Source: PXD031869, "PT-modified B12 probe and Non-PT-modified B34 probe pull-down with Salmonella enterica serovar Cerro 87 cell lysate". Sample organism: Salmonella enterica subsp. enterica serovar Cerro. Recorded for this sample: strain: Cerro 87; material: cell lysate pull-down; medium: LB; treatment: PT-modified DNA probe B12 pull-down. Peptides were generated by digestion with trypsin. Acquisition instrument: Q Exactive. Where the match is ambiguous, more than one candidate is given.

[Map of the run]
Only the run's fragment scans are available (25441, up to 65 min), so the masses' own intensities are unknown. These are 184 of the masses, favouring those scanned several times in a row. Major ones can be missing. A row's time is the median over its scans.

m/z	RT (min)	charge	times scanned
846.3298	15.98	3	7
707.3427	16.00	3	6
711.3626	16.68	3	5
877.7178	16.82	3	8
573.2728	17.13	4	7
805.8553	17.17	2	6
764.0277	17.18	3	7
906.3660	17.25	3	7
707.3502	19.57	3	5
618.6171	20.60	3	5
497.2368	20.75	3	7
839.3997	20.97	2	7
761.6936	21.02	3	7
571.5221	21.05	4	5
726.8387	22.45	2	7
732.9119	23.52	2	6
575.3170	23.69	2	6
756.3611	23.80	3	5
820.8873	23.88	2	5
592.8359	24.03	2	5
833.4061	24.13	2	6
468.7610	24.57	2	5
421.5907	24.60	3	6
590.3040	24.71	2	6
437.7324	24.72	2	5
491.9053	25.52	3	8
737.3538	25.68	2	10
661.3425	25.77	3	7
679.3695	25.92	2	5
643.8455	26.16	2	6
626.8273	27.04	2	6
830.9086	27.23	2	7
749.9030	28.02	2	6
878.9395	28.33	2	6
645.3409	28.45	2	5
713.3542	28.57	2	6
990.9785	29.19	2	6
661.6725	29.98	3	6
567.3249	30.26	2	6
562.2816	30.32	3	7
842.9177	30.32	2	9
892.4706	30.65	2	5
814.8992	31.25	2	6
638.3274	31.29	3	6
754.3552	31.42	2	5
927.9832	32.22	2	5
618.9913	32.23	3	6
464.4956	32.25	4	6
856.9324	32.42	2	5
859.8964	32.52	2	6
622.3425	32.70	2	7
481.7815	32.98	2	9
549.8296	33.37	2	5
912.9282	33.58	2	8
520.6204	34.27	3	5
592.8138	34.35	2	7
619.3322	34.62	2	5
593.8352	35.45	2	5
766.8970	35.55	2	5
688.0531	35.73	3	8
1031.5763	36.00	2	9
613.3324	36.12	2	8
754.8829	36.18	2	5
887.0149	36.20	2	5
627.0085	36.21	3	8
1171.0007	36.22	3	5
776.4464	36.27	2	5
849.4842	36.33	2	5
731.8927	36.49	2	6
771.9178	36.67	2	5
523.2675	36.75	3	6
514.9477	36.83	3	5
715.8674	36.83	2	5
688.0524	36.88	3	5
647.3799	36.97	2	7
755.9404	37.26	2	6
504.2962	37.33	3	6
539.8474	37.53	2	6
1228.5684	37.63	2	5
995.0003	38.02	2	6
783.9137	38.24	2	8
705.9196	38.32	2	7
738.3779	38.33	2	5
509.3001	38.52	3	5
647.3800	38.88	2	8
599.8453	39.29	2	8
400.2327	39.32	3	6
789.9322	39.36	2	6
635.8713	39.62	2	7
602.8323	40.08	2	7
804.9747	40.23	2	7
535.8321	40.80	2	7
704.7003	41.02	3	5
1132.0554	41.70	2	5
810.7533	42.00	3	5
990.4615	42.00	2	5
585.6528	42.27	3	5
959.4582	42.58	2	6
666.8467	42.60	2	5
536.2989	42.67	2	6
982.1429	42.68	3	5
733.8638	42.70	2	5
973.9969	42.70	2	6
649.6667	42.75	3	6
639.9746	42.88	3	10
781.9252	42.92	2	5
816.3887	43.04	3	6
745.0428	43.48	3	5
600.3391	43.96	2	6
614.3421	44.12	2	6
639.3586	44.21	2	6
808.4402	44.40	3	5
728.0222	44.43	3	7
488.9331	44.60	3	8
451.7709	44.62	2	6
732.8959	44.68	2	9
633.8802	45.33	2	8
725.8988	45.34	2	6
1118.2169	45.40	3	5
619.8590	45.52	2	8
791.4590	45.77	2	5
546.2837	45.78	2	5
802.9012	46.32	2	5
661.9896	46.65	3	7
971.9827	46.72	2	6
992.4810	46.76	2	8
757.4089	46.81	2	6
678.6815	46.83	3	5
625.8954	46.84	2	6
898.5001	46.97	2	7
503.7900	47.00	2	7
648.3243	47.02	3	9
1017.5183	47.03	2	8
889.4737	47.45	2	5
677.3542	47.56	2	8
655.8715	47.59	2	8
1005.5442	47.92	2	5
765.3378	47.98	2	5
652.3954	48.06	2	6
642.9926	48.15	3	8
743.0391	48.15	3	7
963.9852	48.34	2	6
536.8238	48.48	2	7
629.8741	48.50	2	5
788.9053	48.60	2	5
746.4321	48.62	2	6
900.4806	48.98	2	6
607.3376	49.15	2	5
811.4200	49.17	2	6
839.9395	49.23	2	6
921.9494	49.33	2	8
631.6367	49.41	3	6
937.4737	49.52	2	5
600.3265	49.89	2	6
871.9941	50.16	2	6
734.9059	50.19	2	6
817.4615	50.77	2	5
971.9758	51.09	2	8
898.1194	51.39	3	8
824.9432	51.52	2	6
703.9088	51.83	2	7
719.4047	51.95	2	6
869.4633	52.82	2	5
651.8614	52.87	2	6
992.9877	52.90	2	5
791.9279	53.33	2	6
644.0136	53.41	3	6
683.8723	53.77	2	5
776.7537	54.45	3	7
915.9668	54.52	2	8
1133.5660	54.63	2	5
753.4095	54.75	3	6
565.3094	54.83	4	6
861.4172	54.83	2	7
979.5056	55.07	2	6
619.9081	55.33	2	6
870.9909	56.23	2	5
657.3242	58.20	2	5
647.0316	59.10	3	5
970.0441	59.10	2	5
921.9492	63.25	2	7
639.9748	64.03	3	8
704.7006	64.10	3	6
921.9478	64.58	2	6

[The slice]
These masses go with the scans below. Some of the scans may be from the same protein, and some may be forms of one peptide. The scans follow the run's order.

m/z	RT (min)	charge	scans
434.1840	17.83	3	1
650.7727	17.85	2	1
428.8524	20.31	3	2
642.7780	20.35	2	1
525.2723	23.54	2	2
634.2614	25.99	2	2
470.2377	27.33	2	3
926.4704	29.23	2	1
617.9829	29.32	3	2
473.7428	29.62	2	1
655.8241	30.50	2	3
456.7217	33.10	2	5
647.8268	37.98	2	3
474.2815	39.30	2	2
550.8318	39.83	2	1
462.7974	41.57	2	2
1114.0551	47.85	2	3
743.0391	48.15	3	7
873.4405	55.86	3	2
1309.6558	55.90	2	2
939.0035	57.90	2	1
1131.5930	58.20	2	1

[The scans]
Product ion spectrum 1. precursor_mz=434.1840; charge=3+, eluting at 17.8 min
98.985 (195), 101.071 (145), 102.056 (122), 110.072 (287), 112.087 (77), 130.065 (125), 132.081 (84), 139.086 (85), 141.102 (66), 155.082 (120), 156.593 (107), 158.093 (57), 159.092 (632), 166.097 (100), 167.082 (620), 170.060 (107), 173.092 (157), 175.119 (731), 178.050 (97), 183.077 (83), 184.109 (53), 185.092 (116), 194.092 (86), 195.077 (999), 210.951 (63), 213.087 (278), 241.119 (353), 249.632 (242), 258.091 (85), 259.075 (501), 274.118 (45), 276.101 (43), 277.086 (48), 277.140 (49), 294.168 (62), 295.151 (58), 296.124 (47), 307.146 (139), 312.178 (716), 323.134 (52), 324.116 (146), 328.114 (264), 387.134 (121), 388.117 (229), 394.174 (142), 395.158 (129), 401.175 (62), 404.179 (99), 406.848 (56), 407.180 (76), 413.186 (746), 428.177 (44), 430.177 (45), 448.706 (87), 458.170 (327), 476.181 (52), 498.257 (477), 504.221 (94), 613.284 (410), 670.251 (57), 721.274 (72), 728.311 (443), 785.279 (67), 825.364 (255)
First choice: QM(+15.99)EAPDDWHR (high, 99%)
Identified fragments:
a1 101.07
imm E 102.06
imm H 110.07
imm R-NH3 112.09
y2 2+ 156.59
y1-NH3 158.09
imm W 159.09
y1 175.12
PD-CO internal 185.09
PD internal 213.09
y3-NH3 2+ 241.12
y3 2+ 249.63
b2-H2O 258.09
b2-NH3 259.08
b2 276.10
M(+15.99)E internal 277.09
y2-H2O 294.17
y2-NH3 295.15
y4 2+ 307.15
y2 312.18
PDD internal 328.11
b3-H2O 387.13
b3-NH3 388.12
y6-H2O 2+ 404.18
y6 2+ 413.19
prec-H2O 3+ 428.18
y7 2+ 448.71
b4-H2O 458.17
b4 476.18
y3 498.26
y8-H2O 2+ 504.22
y4 613.28
b6-H2O 670.25
y5 728.31
b7-H2O 785.28
y6 825.36

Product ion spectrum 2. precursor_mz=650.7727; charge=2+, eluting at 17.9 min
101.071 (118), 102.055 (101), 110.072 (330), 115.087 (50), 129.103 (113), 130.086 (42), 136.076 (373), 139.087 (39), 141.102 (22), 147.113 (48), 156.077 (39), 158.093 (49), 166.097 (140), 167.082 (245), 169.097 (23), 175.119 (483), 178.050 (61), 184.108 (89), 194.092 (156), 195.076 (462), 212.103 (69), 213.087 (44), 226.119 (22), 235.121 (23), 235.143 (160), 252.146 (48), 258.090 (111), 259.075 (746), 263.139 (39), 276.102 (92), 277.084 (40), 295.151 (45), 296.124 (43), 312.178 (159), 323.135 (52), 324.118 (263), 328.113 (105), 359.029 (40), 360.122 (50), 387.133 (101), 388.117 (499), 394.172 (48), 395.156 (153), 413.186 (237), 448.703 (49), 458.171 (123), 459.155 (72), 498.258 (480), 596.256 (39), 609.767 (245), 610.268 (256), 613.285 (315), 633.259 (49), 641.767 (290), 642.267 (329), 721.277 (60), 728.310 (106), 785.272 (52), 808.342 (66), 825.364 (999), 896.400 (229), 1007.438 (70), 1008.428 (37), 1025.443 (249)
Same neutral mass as scan 1, at another charge and at about the same time. The peaks in common include scan 1's y1, y2, y3, y4, y5, y6, y6 2+ and y7 2+.
First choice: QM(+15.99)EAPDDWHR (high, 99%)
Identified fragments:
a1 101.07
imm E 102.06
imm H 110.07
AP-CO internal 141.10
y1-NH3 158.09
AP internal 169.10
y1 175.12
b2-CH4SO 212.10
PD internal 213.09
b2-H2O 258.09
b2-NH3 259.08
b2 276.10
M(+15.99)E internal 277.08
y2-NH3 295.15
y2 312.18
PDD internal 328.11
b3-H2O 387.13
b3-NH3 388.12
y6 2+ 413.19
y7 2+ 448.70
b4-H2O 458.17
b4-NH3 459.16
y3 498.26
y4-NH3 596.26
y4 613.29
prec-H2O 2+ 641.77
prec-H2O 2+ isotope 642.27
y5 728.31
b7-H2O 785.27
y6-NH3 808.34
y6 825.36
y7 896.40
y8-H2O 1007.44
y8 1025.44

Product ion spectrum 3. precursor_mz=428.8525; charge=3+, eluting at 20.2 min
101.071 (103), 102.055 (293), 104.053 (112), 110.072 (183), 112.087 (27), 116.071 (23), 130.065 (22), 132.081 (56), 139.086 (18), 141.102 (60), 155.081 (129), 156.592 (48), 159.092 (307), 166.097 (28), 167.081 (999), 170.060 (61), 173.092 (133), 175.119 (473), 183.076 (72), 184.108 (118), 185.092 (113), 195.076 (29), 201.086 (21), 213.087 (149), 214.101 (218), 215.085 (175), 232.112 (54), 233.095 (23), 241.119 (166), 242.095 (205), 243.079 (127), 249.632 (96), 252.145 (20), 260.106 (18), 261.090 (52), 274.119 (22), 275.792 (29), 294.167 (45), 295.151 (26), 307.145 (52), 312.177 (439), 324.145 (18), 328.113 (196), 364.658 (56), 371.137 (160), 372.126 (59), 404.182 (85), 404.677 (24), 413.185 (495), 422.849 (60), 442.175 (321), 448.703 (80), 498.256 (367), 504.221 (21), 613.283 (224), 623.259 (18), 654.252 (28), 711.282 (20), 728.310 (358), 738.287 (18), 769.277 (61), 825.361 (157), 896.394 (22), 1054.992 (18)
Against scan 1, the neutral mass is about 15.99 Da lighter. Recurring here: scan 1's y3, y3 2+, y4, y4 2+, y5, y6, y6 2+ and y7 2+. Moved by the same mass: that scan's b2 to 260.11.
First choice: QMEAPDDWHR (high, 99%)
Identified fragments:
a1 101.07
imm E 102.06
imm M 104.05
imm H 110.07
imm R-NH3 112.09
y2 2+ 156.59
imm W 159.09
EA-CO internal 173.09
y1 175.12
EA-H2O internal 183.08
PD-CO internal 185.09
EA internal 201.09
PD internal 213.09
a2 232.11
ME-CO internal 233.10
y3-NH3 2+ 241.12
b2-H2O 242.10
b2-NH3 243.08
y3 2+ 249.63
b2 260.11
ME internal 261.09
y2-H2O 294.17
y2-NH3 295.15
y4 2+ 307.15
y2 312.18
WH internal 324.15
PDD internal 328.11
y5 2+ 364.66
b3-H2O 371.14
y6-H2O 2+ 404.18
y6 2+ 413.19
prec-H2O 3+ 422.85
b4-H2O 442.18
y7 2+ 448.70
y3 498.26
y8-H2O 2+ 504.22
y4 613.28
b6-H2O 654.25
y5-NH3 711.28
y5 728.31
b7-H2O 769.28
y6 825.36
y7 896.39

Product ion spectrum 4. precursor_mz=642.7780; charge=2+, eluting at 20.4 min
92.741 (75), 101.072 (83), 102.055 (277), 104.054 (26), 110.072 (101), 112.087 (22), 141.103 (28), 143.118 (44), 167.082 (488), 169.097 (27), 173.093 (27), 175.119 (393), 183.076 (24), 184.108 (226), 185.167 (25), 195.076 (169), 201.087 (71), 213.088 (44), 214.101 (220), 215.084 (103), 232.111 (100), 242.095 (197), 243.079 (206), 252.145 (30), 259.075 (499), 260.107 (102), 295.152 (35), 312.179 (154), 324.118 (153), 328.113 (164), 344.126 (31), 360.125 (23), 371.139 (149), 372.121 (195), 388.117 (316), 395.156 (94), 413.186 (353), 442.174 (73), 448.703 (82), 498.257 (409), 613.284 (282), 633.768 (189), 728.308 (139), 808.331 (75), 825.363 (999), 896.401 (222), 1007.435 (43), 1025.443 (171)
Same neutral mass as scan 3, at another charge and at about the same time. Recurring here: scan 3's y2, y3, y4, y5, y6, y6 2+, y7 and y7 2+.
First choice: QMEAPDDWHR (high, 99%)
Identified fragments:
a1 101.07
imm E 102.06
imm M 104.05
imm H 110.07
imm R-NH3 112.09
AP-CO internal 141.10
AP internal 169.10
EA-CO internal 173.09
y1 175.12
EA-H2O internal 183.08
EA internal 201.09
PD internal 213.09
a2 232.11
b2-H2O 242.10
b2-NH3 243.08
b2 260.11
y2-NH3 295.15
y2 312.18
PDD internal 328.11
b3-H2O 371.14
b3-NH3 372.12
y6 2+ 413.19
b4-H2O 442.17
y7 2+ 448.70
y3 498.26
y4 613.28
prec-H2O 2+ 633.77
y5 728.31
y6-NH3 808.33
y6 825.36
y7 896.40
y8-H2O 1007.44
y8 1025.44

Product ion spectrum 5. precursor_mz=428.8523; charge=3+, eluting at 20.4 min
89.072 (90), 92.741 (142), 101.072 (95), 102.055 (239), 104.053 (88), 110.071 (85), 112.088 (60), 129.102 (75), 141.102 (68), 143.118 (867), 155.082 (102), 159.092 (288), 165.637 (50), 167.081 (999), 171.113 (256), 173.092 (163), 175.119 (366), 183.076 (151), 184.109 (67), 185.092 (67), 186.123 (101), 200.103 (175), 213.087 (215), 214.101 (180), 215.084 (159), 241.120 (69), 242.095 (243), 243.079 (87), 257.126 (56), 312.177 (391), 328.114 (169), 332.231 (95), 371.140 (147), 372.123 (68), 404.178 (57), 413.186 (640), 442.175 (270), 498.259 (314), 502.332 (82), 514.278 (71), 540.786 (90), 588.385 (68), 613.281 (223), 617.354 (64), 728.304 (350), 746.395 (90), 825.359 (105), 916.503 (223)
Same precursor as scan 3 and at about the same time. Recurring here: scan 3's y1, y2, y3, y4, y5, y6 and y6 2+.
First choice: QMEAPDDWHR (high, 99%)
Identified fragments:
a1 101.07
imm E 102.06
imm M 104.05
imm H 110.07
imm R-NH3 112.09
imm W 159.09
y1 175.12
PD-CO internal 185.09
PD internal 213.09
y3-NH3 2+ 241.12
b2-H2O 242.10
b2-NH3 243.08
y2 312.18
PDD internal 328.11
b3-H2O 371.14
b3-NH3 372.12
y6-H2O 2+ 404.18
y6 2+ 413.19
b4-H2O 442.18
y3 498.26
y4 613.28
y5 728.30
y6 825.36

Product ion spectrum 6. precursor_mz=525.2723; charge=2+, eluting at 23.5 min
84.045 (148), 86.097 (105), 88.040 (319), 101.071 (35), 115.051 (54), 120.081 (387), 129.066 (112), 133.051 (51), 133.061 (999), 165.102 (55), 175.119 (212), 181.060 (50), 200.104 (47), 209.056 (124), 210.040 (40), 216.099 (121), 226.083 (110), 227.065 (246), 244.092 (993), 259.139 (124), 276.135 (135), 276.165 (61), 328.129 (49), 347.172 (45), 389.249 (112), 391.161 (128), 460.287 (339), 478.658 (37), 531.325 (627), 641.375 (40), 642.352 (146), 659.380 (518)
First choice: DQFQAALTR (high, 99%)
Identified fragments:
imm Q-NH3 84.05
imm L/I 86.10
a1 88.04
imm Q 101.07
imm F 120.08
y1 175.12
QA internal 200.10
a2 216.10
b2-H2O 226.08
b2-NH3 227.07
b2 244.09
y2-NH3 259.14
QF internal 276.14
y2 276.17
FQA internal 347.17
y3 389.25
b3 391.16
y4 460.29
y5 531.33
y6-H2O 641.38
y6-NH3 642.35
y6 659.38

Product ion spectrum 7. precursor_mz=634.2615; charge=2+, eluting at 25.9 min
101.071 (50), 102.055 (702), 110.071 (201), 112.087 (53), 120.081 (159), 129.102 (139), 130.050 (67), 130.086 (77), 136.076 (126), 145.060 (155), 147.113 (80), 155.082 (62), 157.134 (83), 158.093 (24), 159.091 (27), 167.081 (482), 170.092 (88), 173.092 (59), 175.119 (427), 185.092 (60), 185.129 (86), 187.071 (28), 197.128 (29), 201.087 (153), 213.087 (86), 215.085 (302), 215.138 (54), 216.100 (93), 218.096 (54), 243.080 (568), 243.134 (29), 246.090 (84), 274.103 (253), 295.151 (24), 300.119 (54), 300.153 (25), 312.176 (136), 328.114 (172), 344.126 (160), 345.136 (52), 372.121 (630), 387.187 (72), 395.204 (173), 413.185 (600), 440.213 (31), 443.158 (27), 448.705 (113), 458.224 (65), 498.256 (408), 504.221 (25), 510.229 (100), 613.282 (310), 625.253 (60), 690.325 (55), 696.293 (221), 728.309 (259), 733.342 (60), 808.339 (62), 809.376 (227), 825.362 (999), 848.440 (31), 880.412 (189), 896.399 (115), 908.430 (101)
Against scan 5, the neutral mass is about 17.03 Da lighter. Shared peaks include scan 5's y1, y2, y3, y4, y5, y6 and y6 2+.
First choice: (-17.03)-QMEAPDDWHR (high, 99%)
Identified fragments:
imm Q 101.07
imm E 102.06
imm H 110.07
imm R-NH3 112.09
y1-NH3 158.09
imm W 159.09
EA-CO internal 173.09
y1 175.12
PD-CO internal 185.09
EA internal 201.09
PD internal 213.09
a2 215.09
b2 243.08
y2-NH3 295.15
y2 312.18
PDD internal 328.11
a3 344.13
b3 372.12
y6 2+ 413.19
b4 443.16
y7 2+ 448.71
y3 498.26
y8-H2O 2+ 504.22
y4 613.28
prec-H2O 2+ 625.25
y5 728.31
y6-NH3 808.34
y6 825.36
y7 896.40

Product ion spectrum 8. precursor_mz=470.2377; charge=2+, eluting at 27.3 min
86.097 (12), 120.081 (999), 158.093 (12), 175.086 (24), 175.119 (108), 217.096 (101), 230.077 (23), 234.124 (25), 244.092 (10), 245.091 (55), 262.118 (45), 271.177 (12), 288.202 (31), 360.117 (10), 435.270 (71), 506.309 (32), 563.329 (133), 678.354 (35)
First choice: FNDGAFLR (high, 99%)
Identified fragments:
imm L/I 86.10
imm F 120.08
y1-NH3 158.09
y1 175.12
ND internal 230.08
a2 234.12
DGA internal 244.09
b2-NH3 245.09
b2 262.12
y2-NH3 271.18
y2 288.20
b3-NH3 360.12
y3 435.27
y4 506.31
y5 563.33
y6 678.35

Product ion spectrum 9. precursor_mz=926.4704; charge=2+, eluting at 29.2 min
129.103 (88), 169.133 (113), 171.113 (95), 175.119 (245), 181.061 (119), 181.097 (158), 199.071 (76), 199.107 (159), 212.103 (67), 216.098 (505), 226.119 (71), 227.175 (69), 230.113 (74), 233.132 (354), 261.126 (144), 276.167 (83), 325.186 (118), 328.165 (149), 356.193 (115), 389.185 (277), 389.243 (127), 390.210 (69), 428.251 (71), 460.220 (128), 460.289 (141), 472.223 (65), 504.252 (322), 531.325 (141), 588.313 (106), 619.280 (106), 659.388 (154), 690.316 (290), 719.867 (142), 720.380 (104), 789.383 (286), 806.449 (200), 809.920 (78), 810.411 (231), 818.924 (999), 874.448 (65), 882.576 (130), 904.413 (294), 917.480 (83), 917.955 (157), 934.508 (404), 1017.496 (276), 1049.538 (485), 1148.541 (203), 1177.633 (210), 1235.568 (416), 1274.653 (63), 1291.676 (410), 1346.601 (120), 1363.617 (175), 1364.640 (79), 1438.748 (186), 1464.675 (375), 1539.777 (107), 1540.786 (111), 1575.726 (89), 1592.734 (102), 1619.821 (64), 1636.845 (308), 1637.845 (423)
Against scan 6, this peptide measures about 802.40 Da heavier. The peaks in common include scan 6's y1, y2, y4, y5 and y6.
First choice: SQPTFNKDQFQAALTR (high, 99%)
Identified fragments:
PT-CO internal 171.11
y1 175.12
PT-H2O internal 181.10
b2-NH3 199.07
PT internal 199.11
b2 216.10
QP internal 226.12
y2 276.17
PTFN internal 460.22
y4 460.29
y5 531.33
PTFNK internal 588.31
y6 659.39
y7 806.45
y14-H2O 2+ 809.92
y14-NH3 2+ 810.41
y14 2+ 818.92
y15-NH3 2+ 874.45
prec-NH3 2+ 917.96
y8 934.51
y9 1049.54
y10 1177.63
y11-NH3 1274.65
y11 1291.68
y12 1438.75
y14-NH3 1619.82
y14 1636.85
y14 isotope 1637.85
Probable second peptide in the scan: M(+15.99)IQTQSMLDVADNSGAR (2+), giving b2 261.13, b3 389.19, y4 390.21, y5 504.25, y6 619.28, y7 690.32, y8 789.38, y9 904.41, y10 1017.50, y11 1148.54, y12 1235.57, y14 1464.68, y15 1592.73

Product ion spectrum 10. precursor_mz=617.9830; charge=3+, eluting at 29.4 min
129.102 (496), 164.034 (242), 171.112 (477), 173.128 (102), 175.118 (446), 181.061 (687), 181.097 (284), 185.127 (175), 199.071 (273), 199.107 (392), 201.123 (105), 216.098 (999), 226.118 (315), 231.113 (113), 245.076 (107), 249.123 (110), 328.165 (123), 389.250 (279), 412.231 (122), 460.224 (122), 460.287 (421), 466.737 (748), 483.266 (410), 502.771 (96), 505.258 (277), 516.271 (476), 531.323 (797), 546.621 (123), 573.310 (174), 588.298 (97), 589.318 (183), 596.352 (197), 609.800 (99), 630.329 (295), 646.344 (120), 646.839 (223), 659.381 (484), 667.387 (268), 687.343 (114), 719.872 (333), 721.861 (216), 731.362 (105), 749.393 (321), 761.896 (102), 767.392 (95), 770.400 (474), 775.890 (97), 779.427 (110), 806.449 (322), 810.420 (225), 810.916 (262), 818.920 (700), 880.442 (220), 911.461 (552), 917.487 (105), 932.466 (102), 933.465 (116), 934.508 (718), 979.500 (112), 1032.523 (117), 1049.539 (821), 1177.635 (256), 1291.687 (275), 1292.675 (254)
The same neutral mass as scan 9, in a different charge state and at about the same time. Shared peaks include that scan's y4, y5, y6, y7, y8, y9, y10 and y14 2+.
First choice: SQPTFNKDQFQAALTR (high, 99%)
Identified fragments:
PT-CO internal 171.11
y1 175.12
PT-H2O internal 181.10
AL internal 185.13
b2-NH3 199.07
PT internal 199.11
b2 216.10
QP internal 226.12
TF-H2O internal 231.11
TF internal 249.12
y3 389.25
y4 460.29
y9-H2O 2+ 516.27
y5 531.32
y10 2+ 589.32
y11 2+ 646.34
y6 659.38
y12 2+ 719.87
y13 2+ 770.40
y7 806.45
y14 2+ 818.92
y8-NH3 917.49
y8 934.51
y9 1049.54
y10 1177.64

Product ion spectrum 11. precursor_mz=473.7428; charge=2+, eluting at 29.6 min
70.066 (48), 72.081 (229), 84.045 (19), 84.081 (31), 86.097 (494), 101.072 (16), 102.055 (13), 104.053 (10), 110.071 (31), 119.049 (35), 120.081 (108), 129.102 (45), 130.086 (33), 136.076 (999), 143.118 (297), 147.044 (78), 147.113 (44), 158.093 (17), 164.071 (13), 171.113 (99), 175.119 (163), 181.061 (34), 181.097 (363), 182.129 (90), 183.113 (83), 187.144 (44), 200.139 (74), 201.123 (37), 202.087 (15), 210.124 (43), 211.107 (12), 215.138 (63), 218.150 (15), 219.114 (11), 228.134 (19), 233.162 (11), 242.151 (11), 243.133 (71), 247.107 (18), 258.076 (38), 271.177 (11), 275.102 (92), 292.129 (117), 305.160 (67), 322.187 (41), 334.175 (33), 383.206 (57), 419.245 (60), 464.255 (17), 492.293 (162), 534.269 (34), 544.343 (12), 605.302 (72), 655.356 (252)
First choice: YQYGLFR (fairly high, 90%)
Identified fragments:
imm Q-NH3 84.05
imm L/I 86.10
imm Q 101.07
imm F 120.08
imm Y 136.08
GL-CO internal 143.12
y1-NH3 158.09
GL internal 171.11
y1 175.12
b2-NH3 275.10
b2 292.13
y2-NH3 305.16
y2 322.19
YGL internal 334.18
y4 492.29
y5 655.36

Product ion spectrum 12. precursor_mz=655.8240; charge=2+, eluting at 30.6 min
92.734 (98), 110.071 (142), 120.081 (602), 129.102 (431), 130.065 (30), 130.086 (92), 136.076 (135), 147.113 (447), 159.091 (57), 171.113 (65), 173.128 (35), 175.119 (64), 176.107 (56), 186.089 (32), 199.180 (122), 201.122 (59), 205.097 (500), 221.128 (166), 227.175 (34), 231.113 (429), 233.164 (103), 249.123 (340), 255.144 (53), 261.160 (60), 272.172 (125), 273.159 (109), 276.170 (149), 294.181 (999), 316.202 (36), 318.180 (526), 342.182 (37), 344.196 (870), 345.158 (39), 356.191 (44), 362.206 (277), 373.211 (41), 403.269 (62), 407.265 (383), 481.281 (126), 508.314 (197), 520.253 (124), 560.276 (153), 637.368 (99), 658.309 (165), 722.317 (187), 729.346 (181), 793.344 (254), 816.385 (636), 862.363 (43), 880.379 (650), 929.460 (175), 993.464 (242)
First choice: FGLLSASDM(+15.99)TPR (high, 99%)
Identified fragments:
imm F 120.08
y1 175.12
b2 205.10
y2-NH3 255.14
y2 272.17
b3 318.18
y3-NH3 356.19
y4 520.25
y6-CH4SO 658.31
y6 722.32
y7-CH4SO 729.35
y7 793.34
y8-CH4SO 816.39
y8-H2O 862.36
y8 880.38
y9-CH4SO 929.46
y9 993.46

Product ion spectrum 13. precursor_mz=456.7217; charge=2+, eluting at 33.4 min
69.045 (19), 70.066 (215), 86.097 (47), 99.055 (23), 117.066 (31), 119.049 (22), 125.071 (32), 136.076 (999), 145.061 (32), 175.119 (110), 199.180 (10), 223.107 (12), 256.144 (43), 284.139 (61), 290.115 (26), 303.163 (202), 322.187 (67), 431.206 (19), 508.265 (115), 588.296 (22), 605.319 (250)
First choice: GSYPWFR (high, 99%)
Identified fragments:
imm P 70.07
a2 117.07
imm Y 136.08
b2 145.06
y1 175.12
PW-CO internal 256.14
PW internal 284.14
b3-H2O 290.12
y4 2+ 303.16
y2 322.19
PWF internal 431.21
y3 508.27
y4-NH3 588.30
y4 605.32

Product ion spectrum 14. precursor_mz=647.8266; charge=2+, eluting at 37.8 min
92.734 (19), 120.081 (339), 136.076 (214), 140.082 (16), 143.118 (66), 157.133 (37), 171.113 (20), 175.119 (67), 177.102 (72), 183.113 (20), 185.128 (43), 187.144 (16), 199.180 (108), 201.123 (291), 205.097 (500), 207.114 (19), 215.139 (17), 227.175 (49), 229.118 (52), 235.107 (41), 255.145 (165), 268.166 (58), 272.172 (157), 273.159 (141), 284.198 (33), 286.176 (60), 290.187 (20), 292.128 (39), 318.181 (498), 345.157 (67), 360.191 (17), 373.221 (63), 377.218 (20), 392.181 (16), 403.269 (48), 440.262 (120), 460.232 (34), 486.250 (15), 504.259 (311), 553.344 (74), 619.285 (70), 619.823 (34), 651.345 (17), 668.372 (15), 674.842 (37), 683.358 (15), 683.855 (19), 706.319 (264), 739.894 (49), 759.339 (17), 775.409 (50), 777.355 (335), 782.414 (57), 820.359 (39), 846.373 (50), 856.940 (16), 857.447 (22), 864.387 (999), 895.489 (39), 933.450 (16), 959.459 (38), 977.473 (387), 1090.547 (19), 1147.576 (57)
Compared with scan 12, the neutral mass is about 15.99 Da lighter. Recurring here: scan 12's b2, b3, y1 and y2. Shifted by that mass: scan 12's y4 to 504.26, y6 to 706.32, y7 to 777.36, y8 to 864.39, y9 to 977.47.
First choice: FGLLSASDMTPR (high, 99%)
Identified fragments:
imm F 120.08
GL-CO internal 143.12
GL internal 171.11
y1 175.12
a2 177.10
LS-H2O internal 183.11
LL-CO internal 199.18
LS internal 201.12
b2 205.10
LL internal 227.18
y2-NH3 255.15
y2 272.17
GLL internal 284.20
a3 290.19
b3 318.18
y3 373.22
y4-H2O 486.25
y4 504.26
y5 619.29
y6 706.32
y7-H2O 759.34
y7 777.36
y8-H2O 846.37
y8 864.39
y9-H2O 959.46
y9 977.47
y10 1090.55
y11 1147.58
Probable second peptide in the scan: LATLLNDIPPAR (2+), giving b2 185.13, b3 286.18, y4 440.26, y5 553.34, y6 668.37, y7 782.41

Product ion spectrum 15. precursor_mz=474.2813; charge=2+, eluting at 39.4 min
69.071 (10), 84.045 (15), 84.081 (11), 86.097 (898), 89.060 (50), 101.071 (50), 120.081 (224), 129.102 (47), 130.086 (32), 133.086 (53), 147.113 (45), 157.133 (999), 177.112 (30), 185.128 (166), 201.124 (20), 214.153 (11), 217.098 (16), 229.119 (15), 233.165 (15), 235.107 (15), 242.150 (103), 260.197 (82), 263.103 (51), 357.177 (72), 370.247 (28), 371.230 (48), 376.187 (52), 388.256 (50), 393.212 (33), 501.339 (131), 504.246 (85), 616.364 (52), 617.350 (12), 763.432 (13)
First choice: AIFDIQIK (high, 99%)
Identified fragments:
imm Q-NH3 84.05
imm K-NH3 84.08
imm L/I 86.10
imm Q 101.07
imm F 120.08
y1-H2O 129.10
y1-NH3 130.09
y1 147.11
a2 157.13
b2 185.13
DI-CO internal 201.12
IQ-CO internal 214.15
DI internal 229.12
FD-CO internal 235.11
IQ internal 242.15
y2 260.20
FD internal 263.10
DIQ internal 357.18
y3-H2O 370.25
y3-NH3 371.23
IFD internal 376.19
y3 388.26
y4 501.34
FDIQ internal 504.25
y5 616.36
y6 763.43

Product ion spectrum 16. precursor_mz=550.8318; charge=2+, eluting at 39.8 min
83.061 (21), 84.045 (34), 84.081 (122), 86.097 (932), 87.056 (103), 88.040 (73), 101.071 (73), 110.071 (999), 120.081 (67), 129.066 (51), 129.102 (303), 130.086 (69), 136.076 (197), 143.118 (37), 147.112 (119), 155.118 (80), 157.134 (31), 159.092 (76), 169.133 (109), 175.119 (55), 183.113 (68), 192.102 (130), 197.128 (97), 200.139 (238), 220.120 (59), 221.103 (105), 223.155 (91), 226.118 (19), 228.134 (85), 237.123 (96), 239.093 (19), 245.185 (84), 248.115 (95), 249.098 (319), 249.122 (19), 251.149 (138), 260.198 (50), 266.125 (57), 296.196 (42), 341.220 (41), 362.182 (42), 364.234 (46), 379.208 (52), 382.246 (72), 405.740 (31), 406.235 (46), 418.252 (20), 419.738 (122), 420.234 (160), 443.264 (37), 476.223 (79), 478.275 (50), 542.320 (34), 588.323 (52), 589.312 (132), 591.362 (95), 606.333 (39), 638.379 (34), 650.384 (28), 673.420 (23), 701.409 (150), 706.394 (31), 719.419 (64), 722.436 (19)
First choice: QHLNLLHIL (high, 98%)
Identified fragments:
imm Q-NH3 84.05
imm L/I 86.10
imm N 87.06
a1 101.07
imm H 110.07
LN-CO internal 200.14
HL-CO internal 223.16
LN internal 228.13
y2 245.19
b2-H2O 248.12
b2-NH3 249.10
HL internal 251.15
b2 266.13
LNL internal 341.22
b3-NH3 362.18
y3-H2O 364.23
b3 379.21
y3 382.25
b7-H2O 2+ 419.74
b7-NH3 2+ 420.23
b4-NH3 476.22
HLNL internal 478.28
prec-NH3 2+ 542.32
b5-H2O 588.32
b5-NH3 589.31
b5 606.33
b6-H2O 701.41
b6 719.42

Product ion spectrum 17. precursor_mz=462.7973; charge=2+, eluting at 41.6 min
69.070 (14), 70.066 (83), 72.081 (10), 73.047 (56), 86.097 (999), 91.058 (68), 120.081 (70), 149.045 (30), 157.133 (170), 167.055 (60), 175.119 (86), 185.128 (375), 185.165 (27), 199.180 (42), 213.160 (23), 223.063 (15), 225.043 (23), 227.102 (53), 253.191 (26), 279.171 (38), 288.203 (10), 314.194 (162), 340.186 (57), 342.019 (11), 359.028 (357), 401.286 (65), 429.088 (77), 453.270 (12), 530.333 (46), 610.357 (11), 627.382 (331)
First choice: IAIPELLR (high, 99%)
Identified fragments:
imm P 70.07
imm L/I 86.10
a2 157.13
y1 175.12
b2 185.13
PE internal 227.10
y2 288.20
y5 2+ 314.19
IPE internal 340.19
y3 401.29
IPEL internal 453.27
y4 530.33
y5-NH3 610.36
y5 627.38

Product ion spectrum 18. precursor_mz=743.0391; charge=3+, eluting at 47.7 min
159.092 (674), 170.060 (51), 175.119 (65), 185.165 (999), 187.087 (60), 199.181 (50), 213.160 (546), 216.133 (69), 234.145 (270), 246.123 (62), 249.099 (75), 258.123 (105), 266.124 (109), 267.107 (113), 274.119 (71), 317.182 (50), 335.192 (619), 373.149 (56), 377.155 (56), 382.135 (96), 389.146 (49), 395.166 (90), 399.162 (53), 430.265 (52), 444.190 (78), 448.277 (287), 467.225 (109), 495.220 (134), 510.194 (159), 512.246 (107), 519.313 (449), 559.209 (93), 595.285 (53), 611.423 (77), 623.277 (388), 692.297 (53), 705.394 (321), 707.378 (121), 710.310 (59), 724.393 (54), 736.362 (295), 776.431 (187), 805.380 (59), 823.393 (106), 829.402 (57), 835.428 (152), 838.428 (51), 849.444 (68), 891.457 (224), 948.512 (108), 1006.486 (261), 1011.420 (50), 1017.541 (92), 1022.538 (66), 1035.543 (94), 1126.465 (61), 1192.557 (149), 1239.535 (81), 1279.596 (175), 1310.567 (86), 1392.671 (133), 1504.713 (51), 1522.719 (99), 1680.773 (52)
First choice: VLIDEHQLSWDDAWAITSK (high, 99%)
Identified fragments:
y3-H2O 2+ 159.09
a2 185.17
b2 213.16
y2-H2O 216.13
y2 234.15
SW-CO internal 246.12
EH-H2O internal 249.10
AW internal 258.12
HQ internal 266.12
EH internal 267.11
SW internal 274.12
y3-H2O 317.18
y3 335.19
DAW internal 373.15
EHQ-H2O internal 377.16
DEH internal 382.14
SWD internal 389.15
EHQ internal 395.17
y4-H2O 430.27
DAWA internal 444.19
y4 448.28
IDEH internal 495.22
DEHQ internal 510.19
y5 519.31
y6 705.39
b6 707.38
y7 776.43
y14 2+ 829.40
b7 835.43
y8 891.46
b8 948.51
y9 1006.49
b9-H2O 1017.54
b9 1035.54
y10 1192.56
y11 1279.60
y12 1392.67
b13-H2O 1504.71
b13 1522.72

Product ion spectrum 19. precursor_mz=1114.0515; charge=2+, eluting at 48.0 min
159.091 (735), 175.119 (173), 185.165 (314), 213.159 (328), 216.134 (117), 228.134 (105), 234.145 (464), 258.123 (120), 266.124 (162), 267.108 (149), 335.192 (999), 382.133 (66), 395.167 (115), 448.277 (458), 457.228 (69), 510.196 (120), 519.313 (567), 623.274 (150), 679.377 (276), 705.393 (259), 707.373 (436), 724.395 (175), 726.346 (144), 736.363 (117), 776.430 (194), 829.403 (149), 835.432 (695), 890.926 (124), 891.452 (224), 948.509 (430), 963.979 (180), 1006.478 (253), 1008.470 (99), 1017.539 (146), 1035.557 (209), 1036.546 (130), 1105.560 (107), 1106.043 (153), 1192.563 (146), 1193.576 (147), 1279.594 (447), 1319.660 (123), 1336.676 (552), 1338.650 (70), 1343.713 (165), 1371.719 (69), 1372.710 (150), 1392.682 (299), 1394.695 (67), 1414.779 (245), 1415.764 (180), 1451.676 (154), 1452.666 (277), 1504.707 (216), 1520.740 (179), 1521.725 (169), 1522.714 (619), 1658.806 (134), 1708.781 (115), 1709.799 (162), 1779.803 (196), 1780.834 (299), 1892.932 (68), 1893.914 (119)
Same neutral mass as scan 18, at another charge and at about the same time. The peaks in common include that scan's y6, y7, y8, y9, y10, y11, y12 and y14 2+.
First choice: VLIDEHQLSWDDAWAITSK (high, 99%)
Identified fragments:
imm W 159.09
a2 185.17
b2 213.16
y2-H2O 216.13
y2 234.15
AW internal 258.12
HQ internal 266.12
EH internal 267.11
y3 335.19
DEH internal 382.13
EHQ internal 395.17
y4 448.28
DEHQ internal 510.20
y5 519.31
a6 679.38
y6 705.39
b6 707.37
b12 2+ 726.35
y7 776.43
y14 2+ 829.40
b7 835.43
y8 891.45
b8 948.51
y9 1006.48
b9-H2O 1017.54
b9 1035.56
y10 1192.56
y10 isotope 1193.58
y11 1279.59
y12 1392.68
b12 1451.68
b13-H2O 1504.71
y13 1520.74
b13 1522.71
b14 1708.78
b14 isotope 1709.80
b16 1892.93

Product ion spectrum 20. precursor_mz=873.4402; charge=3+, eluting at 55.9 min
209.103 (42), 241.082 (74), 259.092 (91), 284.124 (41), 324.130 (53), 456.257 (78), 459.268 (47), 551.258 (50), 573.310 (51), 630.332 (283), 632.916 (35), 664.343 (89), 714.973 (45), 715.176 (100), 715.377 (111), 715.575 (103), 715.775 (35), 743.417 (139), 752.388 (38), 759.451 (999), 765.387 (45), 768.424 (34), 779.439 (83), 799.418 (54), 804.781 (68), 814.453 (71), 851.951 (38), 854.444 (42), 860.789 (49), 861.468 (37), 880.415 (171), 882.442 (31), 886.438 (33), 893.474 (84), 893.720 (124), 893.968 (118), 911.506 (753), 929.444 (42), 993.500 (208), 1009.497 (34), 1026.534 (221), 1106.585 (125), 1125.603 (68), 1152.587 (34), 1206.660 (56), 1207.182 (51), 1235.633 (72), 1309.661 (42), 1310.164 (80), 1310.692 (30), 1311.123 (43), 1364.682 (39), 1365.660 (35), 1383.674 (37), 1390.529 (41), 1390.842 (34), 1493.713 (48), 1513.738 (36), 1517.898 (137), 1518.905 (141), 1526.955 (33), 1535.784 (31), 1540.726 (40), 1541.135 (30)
First choice: AHDINLTDLLEEEVDPALGNGGLGR (high, 99%)
Identified fragments:
b2 209.10
EE-H2O internal 241.08
EE internal 259.09
DPA internal 284.12
b3 324.13
y10 2+ 456.26
y5 459.27
b5 551.26
y6 573.31
y7 630.33
b6 664.34
y8 743.42
b7 765.39
y9 814.45
b8 880.42
y10 911.51
b17-H2O 2+ 929.44
b9 993.50
y11-NH3 1009.50
y11 1026.53
b10 1106.59
y12 1125.60
b11 1235.63
prec 2+ 1309.66
prec 2+ isotope 1310.16
b12 1364.68
b13 1493.71

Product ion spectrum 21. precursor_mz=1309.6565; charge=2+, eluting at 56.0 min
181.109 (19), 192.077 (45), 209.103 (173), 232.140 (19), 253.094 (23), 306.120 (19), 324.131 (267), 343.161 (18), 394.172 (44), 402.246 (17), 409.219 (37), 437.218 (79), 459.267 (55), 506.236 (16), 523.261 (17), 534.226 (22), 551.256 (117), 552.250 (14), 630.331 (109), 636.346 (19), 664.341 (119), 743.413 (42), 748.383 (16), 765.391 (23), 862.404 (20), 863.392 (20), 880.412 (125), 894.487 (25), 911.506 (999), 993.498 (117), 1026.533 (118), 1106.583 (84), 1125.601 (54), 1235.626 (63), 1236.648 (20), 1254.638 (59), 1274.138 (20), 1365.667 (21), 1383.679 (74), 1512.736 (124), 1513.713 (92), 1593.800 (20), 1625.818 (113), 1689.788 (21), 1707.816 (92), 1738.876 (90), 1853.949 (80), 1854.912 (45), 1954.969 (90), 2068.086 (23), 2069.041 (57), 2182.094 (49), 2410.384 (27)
Same neutral mass as scan 20, in a different charge state and at about the same time. The peaks in common include that scan's b10, b11, y5, y7, y8, y10, y11 and y12.
First choice: AHDINLTDLLEEEVDPALGNGGLGR (high, 99%)
Identified fragments:
a2 181.11
b2 209.10
y2 232.14
HD internal 253.09
b3-H2O 306.12
b3 324.13
DIN internal 343.16
y4 402.25
a4 409.22
b4 437.22
y5 459.27
a5 523.26
b5-NH3 534.23
b5 551.26
y7 630.33
a6 636.35
b6 664.34
y8 743.41
b7 765.39
b8-H2O 862.40
b8-NH3 863.39
b8 880.41
y10-NH3 894.49
y10 911.51
b9 993.50
y11 1026.53
b10 1106.58
y12 1125.60
b11 1235.63
y13-H2O 1236.65
y13 1254.64
y24 2+ 1274.14
y14-H2O 1365.67
y14 1383.68
y15 1512.74
y16 1625.82
b15-H2O 1689.79
b15 1707.82
y17 1738.88
y18 1853.95
y19 1954.97
y21 2182.09

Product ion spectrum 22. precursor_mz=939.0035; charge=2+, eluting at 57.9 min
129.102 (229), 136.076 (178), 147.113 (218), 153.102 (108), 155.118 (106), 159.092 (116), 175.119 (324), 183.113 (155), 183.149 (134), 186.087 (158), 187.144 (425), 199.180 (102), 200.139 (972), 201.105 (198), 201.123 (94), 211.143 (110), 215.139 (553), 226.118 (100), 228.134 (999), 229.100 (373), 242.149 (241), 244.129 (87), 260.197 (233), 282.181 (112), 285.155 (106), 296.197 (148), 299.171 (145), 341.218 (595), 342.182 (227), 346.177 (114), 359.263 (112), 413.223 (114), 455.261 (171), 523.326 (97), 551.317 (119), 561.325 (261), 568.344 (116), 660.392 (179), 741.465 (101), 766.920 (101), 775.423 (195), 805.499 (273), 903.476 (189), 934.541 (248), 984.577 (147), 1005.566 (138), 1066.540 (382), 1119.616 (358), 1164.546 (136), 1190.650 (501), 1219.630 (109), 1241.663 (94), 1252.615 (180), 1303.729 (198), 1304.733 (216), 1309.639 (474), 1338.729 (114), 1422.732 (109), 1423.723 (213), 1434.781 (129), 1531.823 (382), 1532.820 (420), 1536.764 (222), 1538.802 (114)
First choice: NLLNLGWYQDVSDVLK (fairly high, 90%)
Identified fragments:
y1-H2O 129.10
imm Y 136.08
y1 147.11
imm W 159.09
a2 200.14
b2 228.13
y2 260.20
NLG internal 285.16
b3 341.22
y3 359.26
b4 455.26
b5-NH3 551.32
y5 561.33
b5 568.34
y6 660.39
y7 775.42
y8 903.48
y9 1066.54
y10 1252.62
y11 1309.64
y12 1422.73
y13 1536.76

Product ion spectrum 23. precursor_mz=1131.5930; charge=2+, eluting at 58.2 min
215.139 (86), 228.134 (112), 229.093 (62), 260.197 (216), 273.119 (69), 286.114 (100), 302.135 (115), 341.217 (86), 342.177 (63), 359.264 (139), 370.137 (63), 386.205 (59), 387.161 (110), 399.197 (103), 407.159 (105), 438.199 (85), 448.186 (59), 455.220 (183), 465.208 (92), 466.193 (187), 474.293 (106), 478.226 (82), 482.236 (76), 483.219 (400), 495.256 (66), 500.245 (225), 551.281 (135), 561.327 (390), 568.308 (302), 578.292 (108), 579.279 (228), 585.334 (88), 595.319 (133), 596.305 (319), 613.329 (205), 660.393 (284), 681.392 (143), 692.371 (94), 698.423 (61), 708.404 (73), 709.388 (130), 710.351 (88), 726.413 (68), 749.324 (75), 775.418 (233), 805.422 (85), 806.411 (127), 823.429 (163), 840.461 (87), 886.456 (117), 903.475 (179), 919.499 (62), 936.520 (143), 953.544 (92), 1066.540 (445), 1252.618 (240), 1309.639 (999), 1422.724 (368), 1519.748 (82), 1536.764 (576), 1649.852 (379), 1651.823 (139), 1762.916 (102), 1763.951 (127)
Relative to scan 22, the neutral mass is about 385.18 Da heavier. The peaks in common include that scan's y6, y7, y8, y9, y10, y11, y12 and y13. Moved by the same mass: that scan's b3 to 726.41 (b7 here), b5 to 953.54 (b9 here).
First choice: LTGNNLLNLGWYQDVSDVLK (high, 99%)
Identified fragments:
b2 215.14
NL internal 228.13
NN internal 229.09
y2 260.20
TGN internal 273.12
GNN internal 286.11
DVS internal 302.14
NLL internal 341.22
NNL internal 342.18
y3 359.26
b4 386.21
TGNN internal 387.16
GNNL internal 399.20
YQD internal 407.16
y4 474.29
b5-H2O 482.24
b5-NH3 483.22
b5 500.25
y5 561.33
a6 585.33
b6-H2O 595.32
b6-NH3 596.31
b6 613.33
y6 660.39
a7 698.42
b7-H2O 708.40
b7-NH3 709.39
b7 726.41
y7 775.42
b8-NH3 823.43
b8 840.46
y8-NH3 886.46
y8 903.48
b9-NH3 936.52
b9 953.54
y9 1066.54
y10 1252.62
y11 1309.64
y12 1422.72
y13-NH3 1519.75
y13 1536.76
y14 1649.85

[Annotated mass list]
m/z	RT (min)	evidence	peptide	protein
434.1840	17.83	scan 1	QM(+15.99)EAPDDWHR	malP
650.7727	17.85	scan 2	QM(+15.99)EAPDDWHR	malP
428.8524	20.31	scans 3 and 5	QMEAPDDWHR	malP
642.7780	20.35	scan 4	QMEAPDDWHR	malP
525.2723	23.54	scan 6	DQFQAALTR	malP
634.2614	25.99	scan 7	(-17.03)-QMEAPDDWHR	malP
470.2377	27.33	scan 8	FNDGAFLR	malP
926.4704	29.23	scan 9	SQPTFNKDQFQAALTR	malP
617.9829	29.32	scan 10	SQPTFNKDQFQAALTR	malP
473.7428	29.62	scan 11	YQYGLFR	malP
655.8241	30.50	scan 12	FGLLSASDM(+15.99)TPR	malP
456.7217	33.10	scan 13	GSYPWFR	malP
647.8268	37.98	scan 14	FGLLSASDMTPR	malP
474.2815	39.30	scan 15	AIFDIQIK	malP
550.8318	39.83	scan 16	QHLNLLHIL	malP
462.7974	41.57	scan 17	IAIPELLR	malP
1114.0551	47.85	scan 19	VLIDEHQLSWDDAWAITSK	malP
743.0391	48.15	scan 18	VLIDEHQLSWDDAWAITSK	malP
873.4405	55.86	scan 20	AHDINLTDLLEEEVDPALGNGGLGR	malP
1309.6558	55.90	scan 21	AHDINLTDLLEEEVDPALGNGGLGR	malP
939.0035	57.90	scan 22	NLLNLGWYQDVSDVLK	malP
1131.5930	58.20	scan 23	LTGNNLLNLGWYQDVSDVLK	malP

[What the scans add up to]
- Scans 1, 2, 3, 4, 5, 6, 7, 8, 9, 10, 11, 12, 13, 14, 15, 16, 17, 18, 19, 20, 21, 22 and 23: 14 peptides of Alpha-1,4 glucan phosphorylase (malP, A0A2T9Q9U3). These scans cover residues 2-17, 22-33, 74-118, 141-147, 155-171, 234-241, 313-339, 527-534 and 542-550 of its 797 residues.